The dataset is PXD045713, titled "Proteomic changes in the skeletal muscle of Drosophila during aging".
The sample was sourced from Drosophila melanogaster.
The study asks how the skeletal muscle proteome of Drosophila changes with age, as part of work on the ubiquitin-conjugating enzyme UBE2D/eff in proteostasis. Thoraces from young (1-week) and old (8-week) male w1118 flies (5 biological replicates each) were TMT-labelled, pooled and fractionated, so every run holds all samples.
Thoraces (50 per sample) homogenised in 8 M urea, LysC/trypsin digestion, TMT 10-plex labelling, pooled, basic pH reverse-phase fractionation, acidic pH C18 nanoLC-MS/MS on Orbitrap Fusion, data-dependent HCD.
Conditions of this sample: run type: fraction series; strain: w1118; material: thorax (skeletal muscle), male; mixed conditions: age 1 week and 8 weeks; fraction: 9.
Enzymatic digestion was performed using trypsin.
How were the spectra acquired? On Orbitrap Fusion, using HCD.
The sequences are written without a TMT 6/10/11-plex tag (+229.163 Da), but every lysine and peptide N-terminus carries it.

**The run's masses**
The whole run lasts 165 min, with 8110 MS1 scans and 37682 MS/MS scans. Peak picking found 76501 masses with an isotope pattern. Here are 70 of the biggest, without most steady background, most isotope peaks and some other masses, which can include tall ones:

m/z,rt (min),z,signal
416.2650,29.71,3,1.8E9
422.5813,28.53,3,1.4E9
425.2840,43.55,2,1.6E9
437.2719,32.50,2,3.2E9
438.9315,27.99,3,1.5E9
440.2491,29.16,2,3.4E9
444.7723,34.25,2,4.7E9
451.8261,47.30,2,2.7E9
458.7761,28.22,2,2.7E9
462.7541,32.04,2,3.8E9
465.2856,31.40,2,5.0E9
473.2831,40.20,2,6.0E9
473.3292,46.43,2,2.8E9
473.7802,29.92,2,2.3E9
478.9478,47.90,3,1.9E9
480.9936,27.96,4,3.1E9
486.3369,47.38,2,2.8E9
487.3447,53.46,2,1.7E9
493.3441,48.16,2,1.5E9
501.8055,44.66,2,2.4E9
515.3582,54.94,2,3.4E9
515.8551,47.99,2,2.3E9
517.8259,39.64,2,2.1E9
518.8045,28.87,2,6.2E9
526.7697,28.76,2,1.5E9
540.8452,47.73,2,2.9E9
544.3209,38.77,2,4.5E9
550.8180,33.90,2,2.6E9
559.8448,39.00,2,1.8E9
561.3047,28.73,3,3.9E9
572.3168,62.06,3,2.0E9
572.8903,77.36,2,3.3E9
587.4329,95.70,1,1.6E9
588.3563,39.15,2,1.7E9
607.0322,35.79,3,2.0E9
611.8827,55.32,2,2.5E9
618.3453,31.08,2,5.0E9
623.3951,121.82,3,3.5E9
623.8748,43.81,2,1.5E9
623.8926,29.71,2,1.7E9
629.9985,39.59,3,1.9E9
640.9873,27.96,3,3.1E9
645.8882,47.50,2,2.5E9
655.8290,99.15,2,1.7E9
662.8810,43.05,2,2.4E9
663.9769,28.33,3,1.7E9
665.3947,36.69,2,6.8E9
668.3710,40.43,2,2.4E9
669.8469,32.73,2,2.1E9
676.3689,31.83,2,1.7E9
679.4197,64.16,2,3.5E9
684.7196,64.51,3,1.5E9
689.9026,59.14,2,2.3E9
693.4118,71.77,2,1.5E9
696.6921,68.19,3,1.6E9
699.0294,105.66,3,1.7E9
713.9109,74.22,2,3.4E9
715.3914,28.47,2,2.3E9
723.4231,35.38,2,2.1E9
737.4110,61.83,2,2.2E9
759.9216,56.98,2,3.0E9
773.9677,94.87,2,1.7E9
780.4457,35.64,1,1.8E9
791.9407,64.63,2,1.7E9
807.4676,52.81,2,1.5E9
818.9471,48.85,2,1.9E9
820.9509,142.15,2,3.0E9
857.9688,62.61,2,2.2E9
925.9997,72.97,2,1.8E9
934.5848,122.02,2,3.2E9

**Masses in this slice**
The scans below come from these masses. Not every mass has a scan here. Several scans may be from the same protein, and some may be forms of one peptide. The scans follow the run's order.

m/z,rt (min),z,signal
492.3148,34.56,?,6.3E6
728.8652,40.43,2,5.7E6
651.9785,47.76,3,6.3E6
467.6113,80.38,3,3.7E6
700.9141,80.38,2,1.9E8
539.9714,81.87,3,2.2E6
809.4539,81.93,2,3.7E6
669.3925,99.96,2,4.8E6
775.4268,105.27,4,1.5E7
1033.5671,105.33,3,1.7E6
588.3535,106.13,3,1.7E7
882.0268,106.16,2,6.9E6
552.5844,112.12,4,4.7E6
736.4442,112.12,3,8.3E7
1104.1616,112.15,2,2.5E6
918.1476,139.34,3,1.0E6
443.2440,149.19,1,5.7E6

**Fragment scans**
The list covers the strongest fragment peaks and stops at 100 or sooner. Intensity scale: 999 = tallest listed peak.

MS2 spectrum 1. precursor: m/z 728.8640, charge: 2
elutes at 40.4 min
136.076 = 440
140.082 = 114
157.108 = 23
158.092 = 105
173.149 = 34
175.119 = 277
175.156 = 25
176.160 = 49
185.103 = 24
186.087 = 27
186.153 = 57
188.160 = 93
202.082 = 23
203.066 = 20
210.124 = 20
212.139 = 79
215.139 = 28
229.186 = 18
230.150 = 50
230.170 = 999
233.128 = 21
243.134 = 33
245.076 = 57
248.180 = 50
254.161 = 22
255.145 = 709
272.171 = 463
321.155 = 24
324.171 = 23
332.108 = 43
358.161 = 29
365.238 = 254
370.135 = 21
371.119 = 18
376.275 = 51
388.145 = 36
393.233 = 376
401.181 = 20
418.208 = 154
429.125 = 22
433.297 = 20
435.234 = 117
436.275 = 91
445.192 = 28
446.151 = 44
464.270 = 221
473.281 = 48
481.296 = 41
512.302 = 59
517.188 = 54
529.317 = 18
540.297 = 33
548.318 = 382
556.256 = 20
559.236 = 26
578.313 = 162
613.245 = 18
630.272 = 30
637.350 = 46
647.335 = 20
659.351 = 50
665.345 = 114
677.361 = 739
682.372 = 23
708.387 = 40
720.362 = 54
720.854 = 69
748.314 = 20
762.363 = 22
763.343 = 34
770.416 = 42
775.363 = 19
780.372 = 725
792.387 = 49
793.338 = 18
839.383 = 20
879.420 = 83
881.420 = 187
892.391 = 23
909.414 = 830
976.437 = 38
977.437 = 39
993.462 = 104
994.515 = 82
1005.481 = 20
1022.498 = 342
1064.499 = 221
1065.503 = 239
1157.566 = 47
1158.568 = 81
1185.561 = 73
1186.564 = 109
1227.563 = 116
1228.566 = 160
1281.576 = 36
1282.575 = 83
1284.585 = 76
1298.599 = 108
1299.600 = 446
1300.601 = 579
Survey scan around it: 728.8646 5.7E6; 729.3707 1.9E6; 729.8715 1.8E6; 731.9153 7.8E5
Best hit: YANSDELYPR
Confidence: 0.99
Fragment annotation: 136.076 (Imm-Y), 157.108 (y1-H2O), 158.092 (y1-NH3), 175.119 (y1), 186.087 (int. AN), 202.082 (int. NS), 203.066 (int. SD), 215.139 (int. EL-CO), 230.170 (tag ion), 243.134 (int. EL), 245.076 (int. DE), 254.161 (y2-H2O), 255.145 (y2-NH3), 272.171 (y2), 332.108 (int. SDE), 358.161 (int. DEL), 365.238 (a1), 388.145 (int. ANSD), 393.233 (b1), 418.208 (y3-NH3), 435.234 (y3), 436.275 (a2), 445.192 (int. SDEL), 446.151 (int. NSDE), 464.270 (b2), 548.318 (y4), 578.313 (b3), 637.350 (a4), 647.335 (b4-H2O), 659.351 (y5-H2O), 665.345 (b4), 677.361 (y5), 762.363 (b5-H2O), 763.343 (b5-NH3), 775.363 (y6-NH3), 780.372 (b5), 792.387 (y6), 879.420 (y7), 881.420 (a6), 892.391 (b6-NH3), 909.414 (b6), 976.437 (y8-NH3), 977.437 (y8-NH3 isotope), 993.462 (y8), 1005.481 (b7-NH3), 1022.498 (b7), 1064.499 (y9), 1065.503 (y9 isotope), 1157.566 (a8), 1185.561 (b8)

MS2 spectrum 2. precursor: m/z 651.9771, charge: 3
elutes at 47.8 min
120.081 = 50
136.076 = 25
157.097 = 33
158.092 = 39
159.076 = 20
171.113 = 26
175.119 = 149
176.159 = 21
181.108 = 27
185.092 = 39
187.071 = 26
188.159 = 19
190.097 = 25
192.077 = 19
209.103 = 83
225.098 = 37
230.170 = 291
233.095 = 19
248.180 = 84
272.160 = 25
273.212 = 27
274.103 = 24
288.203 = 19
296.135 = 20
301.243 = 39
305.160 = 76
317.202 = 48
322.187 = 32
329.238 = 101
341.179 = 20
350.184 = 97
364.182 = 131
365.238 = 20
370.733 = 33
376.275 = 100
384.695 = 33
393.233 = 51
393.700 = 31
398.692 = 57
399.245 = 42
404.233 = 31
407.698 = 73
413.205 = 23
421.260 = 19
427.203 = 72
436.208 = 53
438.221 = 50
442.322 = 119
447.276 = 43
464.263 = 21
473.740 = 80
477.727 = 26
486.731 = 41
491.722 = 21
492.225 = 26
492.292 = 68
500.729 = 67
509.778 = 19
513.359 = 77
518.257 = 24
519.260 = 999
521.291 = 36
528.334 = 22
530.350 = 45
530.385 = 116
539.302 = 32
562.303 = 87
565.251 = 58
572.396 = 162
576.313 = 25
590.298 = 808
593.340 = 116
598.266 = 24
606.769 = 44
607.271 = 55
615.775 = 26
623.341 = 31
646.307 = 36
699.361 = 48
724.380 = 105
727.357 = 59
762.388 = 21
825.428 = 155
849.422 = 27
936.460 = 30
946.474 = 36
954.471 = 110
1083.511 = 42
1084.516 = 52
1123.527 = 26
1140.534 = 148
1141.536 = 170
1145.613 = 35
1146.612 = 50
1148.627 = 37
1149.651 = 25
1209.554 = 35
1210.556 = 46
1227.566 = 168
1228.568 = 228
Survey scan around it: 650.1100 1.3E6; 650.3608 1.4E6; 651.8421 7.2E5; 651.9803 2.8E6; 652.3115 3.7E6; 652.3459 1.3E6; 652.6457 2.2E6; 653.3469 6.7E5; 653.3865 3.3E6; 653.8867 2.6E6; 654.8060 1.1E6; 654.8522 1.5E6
Best hit: SSDAHSGEETMTGLFR
Confidence: 0.99
Fragment annotation: 120.081 (Imm-F), 158.092 (y1-NH3), 159.076 (int. TG), 171.113 (int. GL), 175.119 (y1), 181.108 (int. AH-CO), 187.071 (int. DA), 209.103 (int. AH), 225.098 (int. HS), 230.170 (tag ion), 233.095 (int. TM), 272.160 (int. TGL), 274.103 (int. SDA), 296.135 (int. AHS), 305.160 (y2-NH3), 317.202 (b1), 322.187 (y2), 364.182 (b5++), 398.692 (b6-H2O++), 404.233 (b2), 407.698 (b6++), 427.203 (b7-H2O++), 436.208 (b7++), 491.722 (b8-H2O++), 492.225 (b8-H2O++ isotope), 492.292 (y4), 500.729 (b8++), 519.260 (b3), 562.303 (a4), 565.251 (b9++), 576.313 (y5-NH3), 590.298 (b4), 593.340 (y5), 606.769 (b10-H2O++), 607.271 (b10-H2O++ isotope), 615.775 (b10++), 646.307 (parent-NH3+++), 699.361 (a5), 724.380 (y6), 727.357 (b5), 825.428 (y7), 936.460 (y8-H2O), 954.471 (y8), 1083.511 (y9), 1084.516 (y9 isotope), 1140.534 (y10), 1141.536 (y10 isotope), 1209.554 (y11-H2O), 1210.556 (y11-H2O isotope), 1227.566 (y11), 1228.568 (y11 isotope)

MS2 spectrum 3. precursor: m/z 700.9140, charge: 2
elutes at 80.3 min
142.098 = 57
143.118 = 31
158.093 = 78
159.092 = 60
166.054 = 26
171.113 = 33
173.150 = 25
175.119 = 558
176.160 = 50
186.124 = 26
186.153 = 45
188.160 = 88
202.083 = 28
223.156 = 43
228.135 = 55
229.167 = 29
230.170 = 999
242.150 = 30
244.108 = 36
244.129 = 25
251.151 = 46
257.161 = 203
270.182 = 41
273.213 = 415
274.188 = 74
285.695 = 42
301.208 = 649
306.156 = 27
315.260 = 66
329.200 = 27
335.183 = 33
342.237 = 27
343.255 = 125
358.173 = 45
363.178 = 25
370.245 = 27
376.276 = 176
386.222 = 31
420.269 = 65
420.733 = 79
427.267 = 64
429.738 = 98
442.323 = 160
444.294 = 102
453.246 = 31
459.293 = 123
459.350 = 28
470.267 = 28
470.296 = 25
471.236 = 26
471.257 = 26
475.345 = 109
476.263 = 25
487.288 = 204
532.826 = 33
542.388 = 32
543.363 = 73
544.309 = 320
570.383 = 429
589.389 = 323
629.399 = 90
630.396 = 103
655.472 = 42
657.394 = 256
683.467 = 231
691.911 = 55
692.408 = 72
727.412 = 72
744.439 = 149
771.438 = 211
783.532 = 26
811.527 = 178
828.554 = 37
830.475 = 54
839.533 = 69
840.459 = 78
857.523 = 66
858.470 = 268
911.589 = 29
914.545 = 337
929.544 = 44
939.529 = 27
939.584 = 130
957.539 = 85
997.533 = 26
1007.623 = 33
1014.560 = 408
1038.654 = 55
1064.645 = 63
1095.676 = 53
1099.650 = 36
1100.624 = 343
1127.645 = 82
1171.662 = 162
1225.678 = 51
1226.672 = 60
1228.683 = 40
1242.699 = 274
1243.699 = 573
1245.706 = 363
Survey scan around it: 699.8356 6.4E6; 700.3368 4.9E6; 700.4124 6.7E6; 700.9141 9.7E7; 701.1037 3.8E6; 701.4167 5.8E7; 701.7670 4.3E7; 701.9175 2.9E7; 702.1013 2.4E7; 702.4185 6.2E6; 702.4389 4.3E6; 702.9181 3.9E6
Best hit: AWGINSVGIVR
Confidence: 0.99
Fragment annotation: 143.118 (int. GI-CO), 158.093 (y1-NH3), 159.092 (Imm-W), 171.113 (int. GI), 175.119 (y1), 202.083 (int. NS), 228.135 (int. IN), 230.170 (tag ion), 244.108 (int. WG), 244.129 (int. SVG), 257.161 (y2-NH3), 270.182 (int. VGI), 273.213 (a1), 274.188 (y2), 301.208 (b1), 358.173 (int. NSVG), 370.245 (y3-NH3), 427.267 (y4-NH3), 444.294 (y4), 459.293 (a2), 471.236 (int. WGIN), 487.288 (b2), 543.363 (y5), 544.309 (b3), 629.399 (a4), 630.396 (y6), 657.394 (b4), 691.911 (parent-H2O++), 692.408 (parent-NH3++), 727.412 (y7-NH3), 744.439 (y7), 771.438 (b5), 830.475 (a6), 840.459 (b6-H2O), 857.523 (y8), 858.470 (b6), 914.545 (y9), 929.544 (a7), 939.529 (b7-H2O), 957.539 (b7), 997.533 (b8-NH3), 1014.560 (b8), 1099.650 (a9), 1100.624 (y10), 1127.645 (b9)
Another precursor seems to contribute: IVQIQQVGPAHLNVK (3+, m/z 701.43): 376.276 (y1), 442.323 (b2), 475.345 (y2), 570.383 (b3), 589.389 (y3), 683.467 (b4), 811.527 (b5), 839.533 (y5), 939.584 (b6), 1007.623 (y7), 1038.654 (b7), 1064.645 (y8), 1095.676 (b8)

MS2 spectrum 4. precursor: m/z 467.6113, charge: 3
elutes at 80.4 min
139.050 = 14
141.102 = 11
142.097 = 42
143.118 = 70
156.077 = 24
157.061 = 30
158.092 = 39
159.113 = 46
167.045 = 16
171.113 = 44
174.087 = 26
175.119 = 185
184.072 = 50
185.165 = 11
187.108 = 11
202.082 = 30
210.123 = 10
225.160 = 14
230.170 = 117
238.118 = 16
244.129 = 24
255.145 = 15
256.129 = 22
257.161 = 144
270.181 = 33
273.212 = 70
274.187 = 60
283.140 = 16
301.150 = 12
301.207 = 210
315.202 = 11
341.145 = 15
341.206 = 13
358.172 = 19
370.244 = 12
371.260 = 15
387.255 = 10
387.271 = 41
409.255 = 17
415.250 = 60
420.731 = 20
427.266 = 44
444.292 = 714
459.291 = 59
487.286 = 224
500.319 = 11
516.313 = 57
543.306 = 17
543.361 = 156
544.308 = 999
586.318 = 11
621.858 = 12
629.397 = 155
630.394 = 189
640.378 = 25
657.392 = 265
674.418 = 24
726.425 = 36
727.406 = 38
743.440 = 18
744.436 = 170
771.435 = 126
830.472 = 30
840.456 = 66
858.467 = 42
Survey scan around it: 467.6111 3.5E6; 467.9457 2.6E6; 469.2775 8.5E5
The same neutral mass as scan 3, at another charge and at about the same time. Recurring here: scan 3's b5, b6, y1, y2, y4, y5, y6 and y7.
Best hit: AWGINSVGIVR
Confidence: 0.99
Fragment annotation: 143.118 (int. GI-CO), 158.092 (y1-NH3), 159.113 (int. SV-CO), 171.113 (int. GI), 174.087 (int. NS-CO), 175.119 (y1), 184.072 (int. NS-H2O), 187.108 (int. SV), 202.082 (int. NS), 230.170 (tag ion), 244.129 (int. SVG), 257.161 (y2-NH3), 270.181 (int. VGI), 273.212 (a1), 274.187 (y2), 283.140 (int. NSV-H2O), 301.150 (int. NSV), 301.207 (b1), 358.172 (int. NSVG), 370.244 (y3-NH3), 387.271 (y3), 427.266 (y4-NH3), 444.292 (y4), 459.291 (a2), 487.286 (b2), 516.313 (a3), 543.361 (y5), 544.308 (b3), 629.397 (a4), 630.394 (y6), 657.392 (b4), 726.425 (y7-H2O), 727.406 (y7-NH3), 743.440 (a5), 744.436 (y7), 771.435 (b5), 830.472 (a6), 840.456 (b6-H2O), 858.467 (b6)

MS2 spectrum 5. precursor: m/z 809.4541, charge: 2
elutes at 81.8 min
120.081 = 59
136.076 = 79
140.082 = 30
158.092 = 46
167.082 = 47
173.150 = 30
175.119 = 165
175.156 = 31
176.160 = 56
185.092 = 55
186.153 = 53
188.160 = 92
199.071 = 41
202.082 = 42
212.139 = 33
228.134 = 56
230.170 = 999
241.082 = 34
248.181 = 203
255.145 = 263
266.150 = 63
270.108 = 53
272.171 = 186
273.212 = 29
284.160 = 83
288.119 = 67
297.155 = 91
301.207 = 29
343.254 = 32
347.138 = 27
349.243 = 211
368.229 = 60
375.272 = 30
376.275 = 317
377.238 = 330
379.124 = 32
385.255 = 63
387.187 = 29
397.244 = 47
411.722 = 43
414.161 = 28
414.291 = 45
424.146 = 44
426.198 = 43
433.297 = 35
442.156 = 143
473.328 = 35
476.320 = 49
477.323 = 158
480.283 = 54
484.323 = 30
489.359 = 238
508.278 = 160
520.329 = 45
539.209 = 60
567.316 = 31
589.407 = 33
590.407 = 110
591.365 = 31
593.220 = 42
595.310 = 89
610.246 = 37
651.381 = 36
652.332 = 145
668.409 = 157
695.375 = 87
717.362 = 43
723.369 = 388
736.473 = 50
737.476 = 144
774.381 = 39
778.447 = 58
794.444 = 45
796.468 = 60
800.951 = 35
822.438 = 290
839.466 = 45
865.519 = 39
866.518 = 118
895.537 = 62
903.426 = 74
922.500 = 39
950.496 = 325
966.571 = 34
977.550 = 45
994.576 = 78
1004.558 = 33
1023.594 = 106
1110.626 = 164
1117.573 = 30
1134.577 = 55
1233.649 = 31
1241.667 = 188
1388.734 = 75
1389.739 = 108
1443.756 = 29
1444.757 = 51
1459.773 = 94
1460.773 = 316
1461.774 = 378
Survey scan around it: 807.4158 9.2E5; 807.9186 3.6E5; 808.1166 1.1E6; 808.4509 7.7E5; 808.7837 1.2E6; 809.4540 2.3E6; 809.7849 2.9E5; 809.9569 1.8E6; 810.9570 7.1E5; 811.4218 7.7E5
Best hit: FMSGAVQPSVLPR
Confidence: 0.99
Fragment annotation: 120.081 (Imm-F), 158.092 (y1-NH3), 175.119 (y1), 228.134 (int. GAV), 230.170 (tag ion), 255.145 (y2-NH3), 266.150 (int. PSV-H2O), 272.171 (y2), 284.160 (int. PSV), 347.138 (int. MSGA), 349.243 (a1), 368.229 (y3-NH3), 377.238 (b1), 385.255 (y3), 397.244 (int. PSVL), 480.283 (a2), 484.323 (y4), 508.278 (b2), 567.316 (a3), 595.310 (b3), 651.381 (y6-NH3), 652.332 (b4), 668.409 (y6), 695.375 (a5), 723.369 (b5), 794.444 (a6), 796.468 (y7), 822.438 (b6), 895.537 (y8), 922.500 (a7), 950.496 (b7), 966.571 (y9), 1023.594 (y10), 1110.626 (y11), 1134.577 (b9), 1233.649 (b10), 1241.667 (y12)

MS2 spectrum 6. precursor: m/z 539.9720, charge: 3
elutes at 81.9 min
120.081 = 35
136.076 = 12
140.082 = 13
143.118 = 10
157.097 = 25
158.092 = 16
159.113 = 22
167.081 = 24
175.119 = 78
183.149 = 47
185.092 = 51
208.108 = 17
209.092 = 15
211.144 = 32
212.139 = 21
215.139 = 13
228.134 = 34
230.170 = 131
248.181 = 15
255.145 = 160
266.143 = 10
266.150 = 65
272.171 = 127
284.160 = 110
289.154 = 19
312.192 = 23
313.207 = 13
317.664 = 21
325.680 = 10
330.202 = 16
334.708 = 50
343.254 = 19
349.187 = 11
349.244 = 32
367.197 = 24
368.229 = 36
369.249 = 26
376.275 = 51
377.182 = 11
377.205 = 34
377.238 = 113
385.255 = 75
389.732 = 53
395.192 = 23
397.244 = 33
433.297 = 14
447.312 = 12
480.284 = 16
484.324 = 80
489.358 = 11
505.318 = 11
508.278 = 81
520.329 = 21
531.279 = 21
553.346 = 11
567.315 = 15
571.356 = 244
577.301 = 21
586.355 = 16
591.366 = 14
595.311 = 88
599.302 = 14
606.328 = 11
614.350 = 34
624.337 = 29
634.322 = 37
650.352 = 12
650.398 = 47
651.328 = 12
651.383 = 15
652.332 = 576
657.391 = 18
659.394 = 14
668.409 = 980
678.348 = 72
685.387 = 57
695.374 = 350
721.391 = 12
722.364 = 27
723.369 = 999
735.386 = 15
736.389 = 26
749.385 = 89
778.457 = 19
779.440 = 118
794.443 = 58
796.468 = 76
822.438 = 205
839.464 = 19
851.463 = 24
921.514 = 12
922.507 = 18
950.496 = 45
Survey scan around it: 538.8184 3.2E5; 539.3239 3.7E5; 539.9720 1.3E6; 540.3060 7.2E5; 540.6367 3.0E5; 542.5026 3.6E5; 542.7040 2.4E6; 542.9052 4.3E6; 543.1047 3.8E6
Same neutral mass as scan 5, in a different charge state and at about the same time. Recurring here: that scan's b6, b7, y1, y2, y3, y4, y6 and y7.
Best hit: FMSGAVQPSVLPR
Confidence: 0.99
Fragment annotation: 120.081 (Imm-F), 157.097 (int. PS-CO), 158.092 (y1-NH3), 167.081 (int. PS-H2O), 175.119 (y1), 183.149 (int. LP-CO), 185.092 (int. PS), 211.144 (int. LP), 228.134 (int. VQ), 230.170 (tag ion), 255.145 (y2-NH3), 266.150 (int. PSV-H2O), 272.171 (y2), 284.160 (int. PSV), 334.708 (y6++), 349.244 (a1), 368.229 (y3-NH3), 377.238 (b1), 385.255 (y3), 389.732 (y7-H2O++), 397.244 (int. PSVL), 480.284 (a2), 484.324 (y4), 508.278 (b2), 553.346 (y5-H2O), 567.315 (a3), 571.356 (y5), 577.301 (b3-H2O), 595.311 (b3), 624.337 (a4), 634.322 (b4-H2O), 650.398 (y6-H2O), 651.383 (y6-NH3), 652.332 (b4), 668.409 (y6), 695.374 (a5), 723.369 (b5), 778.457 (y7-H2O), 779.440 (y7-NH3), 794.443 (a6), 796.468 (y7), 822.438 (b6), 922.507 (a7), 950.496 (b7)

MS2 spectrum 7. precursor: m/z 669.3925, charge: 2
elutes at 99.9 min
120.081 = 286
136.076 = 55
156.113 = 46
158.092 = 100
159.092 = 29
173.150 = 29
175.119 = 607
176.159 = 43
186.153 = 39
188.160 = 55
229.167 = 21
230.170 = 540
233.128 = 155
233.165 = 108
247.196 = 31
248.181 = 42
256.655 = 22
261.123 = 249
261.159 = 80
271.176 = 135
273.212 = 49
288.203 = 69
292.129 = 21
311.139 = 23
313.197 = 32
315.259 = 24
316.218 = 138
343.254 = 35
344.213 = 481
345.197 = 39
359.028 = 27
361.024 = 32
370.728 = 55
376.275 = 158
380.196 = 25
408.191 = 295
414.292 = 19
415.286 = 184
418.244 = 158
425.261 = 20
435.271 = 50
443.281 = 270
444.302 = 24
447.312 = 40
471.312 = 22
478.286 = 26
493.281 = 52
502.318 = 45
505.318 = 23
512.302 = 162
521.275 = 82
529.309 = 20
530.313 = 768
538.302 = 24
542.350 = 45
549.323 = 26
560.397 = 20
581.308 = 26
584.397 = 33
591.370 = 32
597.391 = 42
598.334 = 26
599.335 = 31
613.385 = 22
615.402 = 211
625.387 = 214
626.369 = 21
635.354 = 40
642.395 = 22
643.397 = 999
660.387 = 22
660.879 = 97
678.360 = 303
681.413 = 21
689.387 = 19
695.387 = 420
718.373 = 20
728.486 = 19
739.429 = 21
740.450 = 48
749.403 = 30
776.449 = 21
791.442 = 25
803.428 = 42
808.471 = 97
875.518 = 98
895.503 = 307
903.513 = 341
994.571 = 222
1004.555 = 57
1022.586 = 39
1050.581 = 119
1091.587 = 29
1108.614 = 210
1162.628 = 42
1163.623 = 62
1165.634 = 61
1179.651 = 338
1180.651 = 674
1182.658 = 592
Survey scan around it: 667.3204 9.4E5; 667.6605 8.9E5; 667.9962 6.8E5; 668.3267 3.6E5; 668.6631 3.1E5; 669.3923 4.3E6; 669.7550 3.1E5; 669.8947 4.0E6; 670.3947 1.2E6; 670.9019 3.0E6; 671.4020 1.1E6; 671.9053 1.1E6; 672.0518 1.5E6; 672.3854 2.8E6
Best hit: NVSIPYFLR
Confidence: 0.99
Fragment annotation: 120.081 (Imm-F), 136.076 (Imm-Y), 158.092 (y1-NH3), 175.119 (y1), 230.170 (tag ion), 233.128 (int. PY-CO), 233.165 (int. FL-CO), 261.123 (int. PY), 261.159 (int. FL), 271.176 (y2-NH3), 288.203 (y2), 311.139 (int. YF), 316.218 (a1), 344.213 (b1), 408.191 (int. PYF), 415.286 (a2), 418.244 (y3-NH3), 435.271 (y3), 443.281 (b2), 502.318 (a3), 512.302 (b3-H2O), 521.275 (int. IPYF), 530.313 (b3), 581.308 (y4-NH3), 598.334 (y4), 615.402 (a4), 625.387 (b4-H2O), 626.369 (b4-NH3), 643.397 (b4), 660.387 (parent-H2O++), 660.879 (parent-NH3++), 678.360 (y5-NH3), 695.387 (y5), 740.450 (b5), 791.442 (y6-NH3), 808.471 (y6), 875.518 (a6), 895.503 (y7), 903.513 (b6), 994.571 (y8), 1022.586 (a7), 1050.581 (b7)

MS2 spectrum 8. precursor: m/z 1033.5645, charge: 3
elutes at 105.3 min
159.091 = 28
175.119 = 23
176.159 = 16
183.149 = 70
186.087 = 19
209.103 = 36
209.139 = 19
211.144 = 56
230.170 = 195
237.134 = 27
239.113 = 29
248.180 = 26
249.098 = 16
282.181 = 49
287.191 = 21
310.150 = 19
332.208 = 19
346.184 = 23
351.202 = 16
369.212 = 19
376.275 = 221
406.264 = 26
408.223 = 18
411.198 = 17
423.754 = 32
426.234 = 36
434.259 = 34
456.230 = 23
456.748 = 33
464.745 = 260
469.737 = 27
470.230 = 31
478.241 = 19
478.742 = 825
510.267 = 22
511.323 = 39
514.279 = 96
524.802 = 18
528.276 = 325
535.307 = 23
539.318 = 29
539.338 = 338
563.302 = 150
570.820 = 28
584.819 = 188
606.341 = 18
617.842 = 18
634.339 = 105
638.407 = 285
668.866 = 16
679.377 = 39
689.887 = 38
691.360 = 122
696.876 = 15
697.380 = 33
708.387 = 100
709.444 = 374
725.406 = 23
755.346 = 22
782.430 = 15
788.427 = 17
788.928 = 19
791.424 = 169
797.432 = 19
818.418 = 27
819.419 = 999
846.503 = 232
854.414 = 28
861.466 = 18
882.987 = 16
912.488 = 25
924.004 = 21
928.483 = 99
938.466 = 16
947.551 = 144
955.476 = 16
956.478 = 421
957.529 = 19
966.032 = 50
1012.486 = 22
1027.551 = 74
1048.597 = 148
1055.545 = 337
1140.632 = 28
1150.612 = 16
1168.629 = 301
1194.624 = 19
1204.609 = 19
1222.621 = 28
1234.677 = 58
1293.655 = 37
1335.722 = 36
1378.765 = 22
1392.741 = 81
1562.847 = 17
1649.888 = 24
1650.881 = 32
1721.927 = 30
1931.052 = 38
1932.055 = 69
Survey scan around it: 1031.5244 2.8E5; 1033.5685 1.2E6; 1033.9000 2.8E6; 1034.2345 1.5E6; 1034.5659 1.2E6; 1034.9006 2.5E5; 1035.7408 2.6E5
Best hit: GFEAGQHVIPLASGLGTWTTHAVYK
Confidence: 0.99
Fragment annotation: 159.091 (Imm-W), 183.149 (int. IP-CO), 186.087 (int. GQ), 209.103 (int. HA), 209.139 (int. HV-CO), 211.144 (int. IP), 230.170 (tag ion), 237.134 (int. HV), 239.113 (int. TH), 282.181 (int. PLA), 287.191 (b1), 310.150 (int. THA), 369.212 (int. PLAS), 376.275 (y1), 406.264 (a2), 411.198 (int. TTHA), 423.754 (y5++), 426.234 (int. PLASG), 434.259 (b2), 469.737 (b7-H2O++), 470.230 (b7-NH3++), 478.742 (b7++), 524.802 (y7++), 528.276 (b8++), 535.307 (a3), 539.318 (int. PLASGL), 539.338 (y2), 563.302 (b3), 584.819 (b9++), 606.341 (a4), 617.842 (y8++), 634.339 (b4), 638.407 (y3), 689.887 (b11++), 691.360 (b5), 696.876 (y10++), 709.444 (y4), 725.406 (b12++), 788.427 (b14-H2O++), 788.928 (b14-H2O++ isotope), 791.424 (a6), 797.432 (b14++), 819.419 (b6), 846.503 (y5), 924.004 (b17-H2O++), 928.483 (a7), 938.466 (b7-H2O), 947.551 (y6), 956.478 (b7), 966.032 (y16++), 1027.551 (parent-H2O+++), 1048.597 (y7), 1055.545 (b8), 1140.632 (y19++), 1150.612 (b9-H2O), 1168.629 (b9), 1222.621 (b22-NH3++), 1234.677 (y8), 1335.722 (y9), 1378.765 (b11), 1392.741 (y10), 1562.847 (y12), 1649.888 (y13), 1650.881 (y13 isotope), 1931.052 (y16), 1932.055 (y16 isotope)

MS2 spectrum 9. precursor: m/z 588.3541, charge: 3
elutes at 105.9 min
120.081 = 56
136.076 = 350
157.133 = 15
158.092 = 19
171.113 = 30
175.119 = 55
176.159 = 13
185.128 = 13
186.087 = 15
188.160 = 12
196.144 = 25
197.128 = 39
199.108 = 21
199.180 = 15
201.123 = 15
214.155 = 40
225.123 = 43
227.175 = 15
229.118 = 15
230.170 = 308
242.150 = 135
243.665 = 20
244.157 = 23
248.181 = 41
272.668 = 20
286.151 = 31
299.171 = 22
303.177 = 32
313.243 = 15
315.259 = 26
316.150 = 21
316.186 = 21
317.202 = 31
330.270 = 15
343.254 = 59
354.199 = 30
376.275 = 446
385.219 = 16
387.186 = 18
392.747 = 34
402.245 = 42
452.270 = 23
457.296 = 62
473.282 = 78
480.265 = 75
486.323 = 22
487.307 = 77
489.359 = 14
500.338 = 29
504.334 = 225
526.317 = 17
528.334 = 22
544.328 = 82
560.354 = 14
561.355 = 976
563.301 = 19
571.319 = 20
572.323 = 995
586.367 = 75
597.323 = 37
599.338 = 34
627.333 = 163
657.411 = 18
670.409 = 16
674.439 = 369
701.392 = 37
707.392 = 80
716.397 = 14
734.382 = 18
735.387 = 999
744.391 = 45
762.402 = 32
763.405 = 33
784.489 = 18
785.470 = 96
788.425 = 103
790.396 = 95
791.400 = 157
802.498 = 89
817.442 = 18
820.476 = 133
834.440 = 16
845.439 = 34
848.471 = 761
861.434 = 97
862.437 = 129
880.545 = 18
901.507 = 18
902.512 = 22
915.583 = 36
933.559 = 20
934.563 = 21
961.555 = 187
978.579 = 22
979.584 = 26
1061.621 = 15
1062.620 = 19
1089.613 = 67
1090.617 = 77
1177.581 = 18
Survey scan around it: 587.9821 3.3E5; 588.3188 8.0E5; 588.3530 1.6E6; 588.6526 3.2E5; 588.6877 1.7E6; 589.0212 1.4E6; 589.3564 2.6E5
Best hit: LNDYILQLGQK
Confidence: 0.99
Fragment annotation: 136.076 (Imm-Y), 158.092 (int. GQ-CO), 171.113 (int. LG), 186.087 (int. GQ), 199.180 (int. IL-CO), 214.155 (int. LQ-CO), 227.175 (int. IL), 230.170 (tag ion), 242.150 (int. LQ), 244.157 (y2-NH3++), 272.668 (y3-NH3++), 299.171 (int. QLG), 315.259 (a1), 343.254 (b1), 376.275 (y1), 457.296 (b2), 486.323 (y2-H2O), 487.307 (y2-NH3), 504.334 (y2), 544.328 (a3), 561.355 (y3), 572.323 (b3), 657.411 (y4-NH3), 674.439 (y4), 707.392 (a4), 735.387 (b4), 785.470 (y5-NH3), 802.498 (y5), 820.476 (a5), 848.471 (b5), 915.583 (y6), 933.559 (a6), 934.563 (a6 isotope), 961.555 (b6), 1061.621 (a7), 1062.620 (a7 isotope), 1089.613 (b7), 1090.617 (b7 isotope)

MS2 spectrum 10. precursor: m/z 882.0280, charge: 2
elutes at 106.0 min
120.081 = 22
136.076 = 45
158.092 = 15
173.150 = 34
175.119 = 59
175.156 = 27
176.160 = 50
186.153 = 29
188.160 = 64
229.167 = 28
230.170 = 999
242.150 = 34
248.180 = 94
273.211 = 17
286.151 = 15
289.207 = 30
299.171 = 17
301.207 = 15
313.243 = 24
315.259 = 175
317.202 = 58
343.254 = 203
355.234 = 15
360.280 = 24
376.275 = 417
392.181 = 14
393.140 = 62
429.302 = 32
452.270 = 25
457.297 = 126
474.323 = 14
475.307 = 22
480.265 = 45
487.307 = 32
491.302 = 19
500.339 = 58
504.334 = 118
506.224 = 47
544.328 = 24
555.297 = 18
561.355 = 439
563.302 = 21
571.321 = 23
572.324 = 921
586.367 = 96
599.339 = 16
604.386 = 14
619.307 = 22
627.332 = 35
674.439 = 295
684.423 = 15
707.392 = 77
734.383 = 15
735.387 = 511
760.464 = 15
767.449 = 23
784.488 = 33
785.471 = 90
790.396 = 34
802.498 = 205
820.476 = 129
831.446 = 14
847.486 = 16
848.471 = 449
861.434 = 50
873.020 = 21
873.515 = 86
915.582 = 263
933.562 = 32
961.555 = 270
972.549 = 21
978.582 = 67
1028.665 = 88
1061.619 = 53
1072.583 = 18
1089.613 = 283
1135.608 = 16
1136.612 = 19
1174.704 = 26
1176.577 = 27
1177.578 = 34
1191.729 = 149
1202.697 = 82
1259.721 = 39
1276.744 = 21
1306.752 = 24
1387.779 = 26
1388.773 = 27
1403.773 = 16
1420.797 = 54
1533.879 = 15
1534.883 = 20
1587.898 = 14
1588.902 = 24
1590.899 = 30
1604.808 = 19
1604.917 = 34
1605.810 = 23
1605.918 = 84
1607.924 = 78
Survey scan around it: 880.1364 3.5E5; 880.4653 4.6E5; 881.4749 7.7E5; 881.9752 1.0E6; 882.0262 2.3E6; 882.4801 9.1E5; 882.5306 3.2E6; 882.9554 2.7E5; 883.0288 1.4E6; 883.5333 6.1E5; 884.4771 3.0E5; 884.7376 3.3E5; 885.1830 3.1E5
The same neutral mass as scan 9, in a different charge state and at about the same time. Recurring here: that scan's b6, b7, y1, y2, y3, y4, y5 and y6.
Best hit: LNDYILQLGQK
Confidence: 0.99
Fragment annotation: 136.076 (Imm-Y), 230.170 (tag ion), 242.150 (int. LQ), 299.171 (int. QLG), 315.259 (a1), 343.254 (b1), 355.234 (int. ILQ), 376.275 (y1), 392.181 (int. DYI), 393.140 (int. NDY), 429.302 (a2), 457.297 (b2), 487.307 (y2-NH3), 504.334 (y2), 506.224 (int. NDYI), 544.328 (a3), 555.297 (b3-NH3), 561.355 (y3), 572.324 (b3), 674.439 (y4), 707.392 (a4), 735.387 (b4), 785.471 (y5-NH3), 802.498 (y5), 820.476 (a5), 831.446 (b5-NH3), 848.471 (b5), 873.020 (parent-H2O++), 873.515 (parent-NH3++), 915.582 (y6), 933.562 (a6), 961.555 (b6), 1028.665 (y7), 1061.619 (a7), 1072.583 (b7-NH3), 1089.613 (b7), 1174.704 (y8-NH3), 1191.729 (y8), 1202.697 (b8), 1259.721 (b9), 1306.752 (y9), 1387.779 (b10), 1388.773 (b10 isotope), 1403.773 (y10-NH3), 1420.797 (y10)
Another precursor seems to contribute: SYFYAISDIAVGAR (2+, m/z 881.47): 175.119 (y1), 480.265 (b2), 586.367 (y6), 627.332 (b3), 790.396 (b4), 861.434 (b5), 972.549 (y10), 1135.608 (y11), 1176.577 (b8)

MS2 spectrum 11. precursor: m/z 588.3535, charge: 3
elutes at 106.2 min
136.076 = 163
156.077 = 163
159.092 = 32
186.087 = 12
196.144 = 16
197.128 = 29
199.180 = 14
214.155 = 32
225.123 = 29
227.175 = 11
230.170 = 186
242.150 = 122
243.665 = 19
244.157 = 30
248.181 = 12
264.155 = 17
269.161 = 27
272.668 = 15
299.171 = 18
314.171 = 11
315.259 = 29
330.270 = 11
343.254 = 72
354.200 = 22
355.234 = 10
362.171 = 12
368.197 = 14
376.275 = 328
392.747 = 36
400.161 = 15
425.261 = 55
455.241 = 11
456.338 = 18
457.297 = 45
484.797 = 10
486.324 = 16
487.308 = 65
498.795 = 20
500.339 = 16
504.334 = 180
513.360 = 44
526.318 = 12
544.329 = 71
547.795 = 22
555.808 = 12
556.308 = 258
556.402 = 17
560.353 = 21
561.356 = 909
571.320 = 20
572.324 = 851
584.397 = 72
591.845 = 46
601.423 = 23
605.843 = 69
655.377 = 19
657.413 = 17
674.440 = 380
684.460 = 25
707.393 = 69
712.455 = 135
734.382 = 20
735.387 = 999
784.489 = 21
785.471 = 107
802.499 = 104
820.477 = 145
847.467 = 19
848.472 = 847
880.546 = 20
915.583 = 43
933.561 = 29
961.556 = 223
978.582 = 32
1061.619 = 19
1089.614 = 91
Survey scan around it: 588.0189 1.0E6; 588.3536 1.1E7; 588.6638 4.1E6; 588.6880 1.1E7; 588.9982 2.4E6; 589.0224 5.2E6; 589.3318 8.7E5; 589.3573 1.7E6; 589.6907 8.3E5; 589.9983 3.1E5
The same precursor as scan 9 and at about the same time. The peaks in common include scan 9's b6, b7, y1, y2, y3, y4, y5 and y6.
Best hit: LNDYILQLGQK
Confidence: 0.99
Fragment annotation: 136.076 (Imm-Y), 186.087 (int. GQ), 199.180 (int. IL-CO), 214.155 (int. LQ-CO), 227.175 (int. IL), 230.170 (tag ion), 242.150 (int. LQ), 244.157 (y2-NH3++), 272.668 (y3-NH3++), 299.171 (int. QLG), 315.259 (a1), 343.254 (b1), 355.234 (int. ILQ), 376.275 (y1), 457.297 (b2), 486.324 (y2-H2O), 487.308 (y2-NH3), 504.334 (y2), 544.329 (a3), 561.356 (y3), 572.324 (b3), 657.413 (y4-NH3), 674.440 (y4), 707.393 (a4), 735.387 (b4), 785.471 (y5-NH3), 802.499 (y5), 820.477 (a5), 848.472 (b5), 915.583 (y6), 933.561 (a6), 961.556 (b6), 1061.619 (a7), 1089.614 (b7)

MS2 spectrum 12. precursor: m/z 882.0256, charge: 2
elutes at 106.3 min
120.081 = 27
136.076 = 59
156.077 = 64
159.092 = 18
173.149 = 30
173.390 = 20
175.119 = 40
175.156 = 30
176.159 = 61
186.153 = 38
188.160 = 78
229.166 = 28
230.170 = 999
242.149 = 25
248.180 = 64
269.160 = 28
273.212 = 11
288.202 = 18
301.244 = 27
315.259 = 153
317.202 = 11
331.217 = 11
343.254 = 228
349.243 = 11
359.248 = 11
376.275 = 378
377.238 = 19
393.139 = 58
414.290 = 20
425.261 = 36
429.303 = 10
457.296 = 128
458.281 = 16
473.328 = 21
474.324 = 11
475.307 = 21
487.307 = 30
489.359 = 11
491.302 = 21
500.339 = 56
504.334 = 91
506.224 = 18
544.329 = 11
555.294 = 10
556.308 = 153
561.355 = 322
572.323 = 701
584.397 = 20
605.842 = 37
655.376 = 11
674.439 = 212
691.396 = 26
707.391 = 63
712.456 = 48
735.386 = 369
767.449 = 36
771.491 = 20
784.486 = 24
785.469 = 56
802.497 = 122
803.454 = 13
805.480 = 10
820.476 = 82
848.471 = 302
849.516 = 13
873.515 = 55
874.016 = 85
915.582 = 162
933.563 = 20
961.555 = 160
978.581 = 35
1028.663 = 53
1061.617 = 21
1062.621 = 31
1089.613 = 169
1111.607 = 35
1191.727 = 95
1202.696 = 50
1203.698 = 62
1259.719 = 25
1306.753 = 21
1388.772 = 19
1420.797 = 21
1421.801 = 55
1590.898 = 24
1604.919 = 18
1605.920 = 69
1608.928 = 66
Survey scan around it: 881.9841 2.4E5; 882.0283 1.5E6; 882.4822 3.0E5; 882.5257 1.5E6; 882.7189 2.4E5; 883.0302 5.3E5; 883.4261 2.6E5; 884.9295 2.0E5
Same neutral mass as scan 11, at another charge and at about the same time. Shared peaks include that scan's b6, b7, y1, y2, y3, y4, y5 and y6.
Best hit: LNDYILQLGQK
Confidence: 0.99
Fragment annotation: 136.076 (Imm-Y), 230.170 (tag ion), 242.149 (int. LQ), 315.259 (a1), 343.254 (b1), 359.248 (y1-NH3), 376.275 (y1), 393.139 (int. NDY), 429.303 (a2), 457.296 (b2), 487.307 (y2-NH3), 504.334 (y2), 506.224 (int. NDYI), 544.329 (a3), 555.294 (b3-NH3), 561.355 (y3), 572.323 (b3), 674.439 (y4), 707.391 (a4), 735.386 (b4), 785.469 (y5-NH3), 802.497 (y5), 820.476 (a5), 848.471 (b5), 873.515 (parent-NH3++), 874.016 (parent-NH3++ isotope), 915.582 (y6), 933.563 (a6), 961.555 (b6), 1028.663 (y7), 1061.617 (a7), 1089.613 (b7), 1191.727 (y8), 1202.696 (b8), 1203.698 (b8 isotope), 1259.719 (b9), 1306.753 (y9), 1420.797 (y10)

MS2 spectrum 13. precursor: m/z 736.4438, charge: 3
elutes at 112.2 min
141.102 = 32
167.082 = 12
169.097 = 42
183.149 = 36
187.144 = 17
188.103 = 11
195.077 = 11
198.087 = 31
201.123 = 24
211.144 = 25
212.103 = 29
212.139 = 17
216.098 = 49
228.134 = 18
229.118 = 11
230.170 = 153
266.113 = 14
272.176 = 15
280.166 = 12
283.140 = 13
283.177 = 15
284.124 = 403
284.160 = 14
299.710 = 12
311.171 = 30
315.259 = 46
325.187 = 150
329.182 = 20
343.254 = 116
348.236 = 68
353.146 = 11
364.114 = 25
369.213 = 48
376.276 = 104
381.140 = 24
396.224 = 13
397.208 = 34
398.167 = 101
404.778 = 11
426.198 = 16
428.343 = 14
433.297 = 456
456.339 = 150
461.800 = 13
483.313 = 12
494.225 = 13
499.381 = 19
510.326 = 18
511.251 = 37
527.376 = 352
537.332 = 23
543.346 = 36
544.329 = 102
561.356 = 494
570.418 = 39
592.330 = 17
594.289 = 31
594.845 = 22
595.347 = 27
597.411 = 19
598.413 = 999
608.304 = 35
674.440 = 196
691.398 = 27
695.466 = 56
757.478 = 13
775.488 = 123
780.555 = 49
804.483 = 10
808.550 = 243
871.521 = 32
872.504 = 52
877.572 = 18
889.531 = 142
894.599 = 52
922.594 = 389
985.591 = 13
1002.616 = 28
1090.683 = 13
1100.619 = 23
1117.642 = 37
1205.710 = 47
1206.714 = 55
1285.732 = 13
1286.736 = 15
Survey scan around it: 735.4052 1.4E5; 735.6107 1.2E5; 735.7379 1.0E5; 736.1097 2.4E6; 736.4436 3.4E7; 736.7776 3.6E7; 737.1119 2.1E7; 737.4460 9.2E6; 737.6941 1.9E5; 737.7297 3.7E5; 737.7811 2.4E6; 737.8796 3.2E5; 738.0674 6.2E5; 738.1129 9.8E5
Best hit: ILAAPINPADINTIQGK
Confidence: 0.99
Fragment annotation: 141.102 (int. AP-CO), 169.097 (int. AP), 183.149 (int. PI-CO), 188.103 (int. NT-CO), 198.087 (int. NT-H2O), 201.123 (int. DI-CO), 211.144 (int. PI), 212.103 (int. NP), 216.098 (int. NT), 228.134 (int. IN), 229.118 (int. DI), 230.170 (tag ion), 283.140 (int. NPA), 284.124 (int. PAD), 311.171 (int. INT-H2O), 315.259 (a1), 325.187 (int. PIN), 329.182 (int. INT), 343.254 (b1), 376.276 (y1), 396.224 (int. APIN), 397.208 (int. PADI), 398.167 (int. NPAD), 428.343 (a2), 433.297 (y2), 456.339 (b2), 499.381 (a3), 511.251 (int. PADIN), 527.376 (b3), 543.346 (y3-H2O), 544.329 (y3-NH3), 561.356 (y3), 570.418 (a4), 594.845 (y9++), 595.347 (y9++ isotope), 598.413 (b4), 608.304 (int. PINPAD), 674.440 (y4), 695.466 (b5), 757.478 (y5-H2O), 775.488 (y5), 780.555 (a6), 808.550 (b6), 871.521 (y6-H2O), 872.504 (y6-NH3), 889.531 (y6), 894.599 (a7), 922.594 (b7), 985.591 (y7-NH3), 1002.616 (y7), 1090.683 (b9), 1100.619 (y8-NH3), 1117.642 (y8), 1205.710 (b10), 1206.714 (b10 isotope), 1285.732 (y10), 1286.736 (y10 isotope)

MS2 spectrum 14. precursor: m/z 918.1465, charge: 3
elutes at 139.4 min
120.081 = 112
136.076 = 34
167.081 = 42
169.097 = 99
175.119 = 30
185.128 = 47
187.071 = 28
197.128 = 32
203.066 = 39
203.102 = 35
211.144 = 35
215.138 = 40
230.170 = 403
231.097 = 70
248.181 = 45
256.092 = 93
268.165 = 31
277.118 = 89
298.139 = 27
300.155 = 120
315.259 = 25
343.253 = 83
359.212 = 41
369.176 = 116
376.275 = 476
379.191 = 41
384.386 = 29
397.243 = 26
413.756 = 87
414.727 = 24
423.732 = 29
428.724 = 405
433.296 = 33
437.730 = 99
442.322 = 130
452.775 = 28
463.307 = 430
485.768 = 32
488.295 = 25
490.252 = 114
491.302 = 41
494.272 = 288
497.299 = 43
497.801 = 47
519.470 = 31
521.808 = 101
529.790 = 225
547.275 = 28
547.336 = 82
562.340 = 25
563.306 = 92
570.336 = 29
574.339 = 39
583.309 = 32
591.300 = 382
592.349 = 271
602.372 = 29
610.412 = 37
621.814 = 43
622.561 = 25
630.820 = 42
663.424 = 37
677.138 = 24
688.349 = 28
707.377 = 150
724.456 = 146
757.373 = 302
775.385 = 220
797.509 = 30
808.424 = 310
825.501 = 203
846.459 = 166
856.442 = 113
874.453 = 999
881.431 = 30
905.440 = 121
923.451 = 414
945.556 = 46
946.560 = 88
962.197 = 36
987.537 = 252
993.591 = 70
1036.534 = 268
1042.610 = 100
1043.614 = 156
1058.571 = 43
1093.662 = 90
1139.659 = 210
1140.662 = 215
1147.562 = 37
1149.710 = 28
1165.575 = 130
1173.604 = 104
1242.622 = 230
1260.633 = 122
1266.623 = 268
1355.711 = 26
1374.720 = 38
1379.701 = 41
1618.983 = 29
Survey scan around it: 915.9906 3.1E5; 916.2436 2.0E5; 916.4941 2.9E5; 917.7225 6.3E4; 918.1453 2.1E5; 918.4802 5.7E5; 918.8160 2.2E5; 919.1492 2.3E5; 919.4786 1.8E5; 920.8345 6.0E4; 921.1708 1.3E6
Best hit: EMTPSVLADSLITEIDTDESK
Confidence: 0.99
Fragment annotation: 185.128 (int. LA), 187.071 (int. AD), 197.128 (int. IT-H2O), 203.066 (int. DS), 203.102 (int. TE-CO), 215.138 (int. IT), 230.170 (tag ion), 231.097 (int. TE), 300.155 (int. LAD), 359.212 (b1), 376.275 (y1), 397.243 (int. PSVL), 463.307 (y2), 490.252 (b2), 563.306 (a3), 574.339 (y3-H2O), 583.309 (int. PSVLAD), 591.300 (b3), 592.349 (y3), 688.349 (b4), 707.377 (y4), 757.373 (b5-H2O), 775.385 (b5), 808.424 (y5), 846.459 (a6), 856.442 (b6-H2O), 874.453 (b6), 905.440 (y6-H2O), 923.451 (y6), 987.537 (b7), 1036.534 (y7), 1058.571 (b8), 1147.562 (y8-H2O), 1165.575 (y8), 1173.604 (b9), 1242.622 (b10-H2O), 1260.633 (b10), 1266.623 (y9), 1355.711 (b11-H2O), 1379.701 (y10)

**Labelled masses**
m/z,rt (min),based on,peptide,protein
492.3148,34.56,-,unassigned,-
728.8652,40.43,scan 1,YANSDELYPR,GstE2
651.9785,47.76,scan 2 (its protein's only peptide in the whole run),SSDAHSGEETMTGLFR,SCaMC (rests on one peptide)
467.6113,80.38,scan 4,AWGINSVGIVR,Mecr
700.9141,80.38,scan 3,AWGINSVGIVR,Mecr
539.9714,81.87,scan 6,FMSGAVQPSVLPR,Mipep
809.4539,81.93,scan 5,FMSGAVQPSVLPR,Mipep
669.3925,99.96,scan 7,NVSIPYFLR,GstE2
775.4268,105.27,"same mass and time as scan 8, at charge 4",GFEAGQHVIPLASGLGTWTTHAVYK,Mecr
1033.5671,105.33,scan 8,GFEAGQHVIPLASGLGTWTTHAVYK,Mecr
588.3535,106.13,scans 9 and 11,LNDYILQLGQK,Mipep
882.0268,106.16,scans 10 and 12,LNDYILQLGQK,Mipep
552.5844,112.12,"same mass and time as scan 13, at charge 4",ILAAPINPADINTIQGK,Mecr
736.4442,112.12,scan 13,ILAAPINPADINTIQGK,Mecr
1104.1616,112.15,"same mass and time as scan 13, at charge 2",ILAAPINPADINTIQGK,Mecr
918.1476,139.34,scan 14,EMTPSVLADSLITEIDTDESK,Mipep
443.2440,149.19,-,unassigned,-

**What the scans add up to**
- Scans 1 and 7: 2 peptides of Glutathione S transferase E2 (GstE2, Q7JYZ9). These scans cover residues 80-89 and 114-122 of its 221 residues.
- Scans 3, 4, 8 and 13: 3 peptides of Enoyl-[acyl-carrier-protein] reductase, mitochondrial (Mecr, Q9V6U9). These scans cover residues 57-73, 101-125 and 186-196 of its 357 residues.
- Scans 5, 6, 9, 10, 11, 12 and 14: 3 peptides of SD07787p (Mipep, Q8T8Q1). These scans cover residues 189-212 and 670-690 of its 699 residues.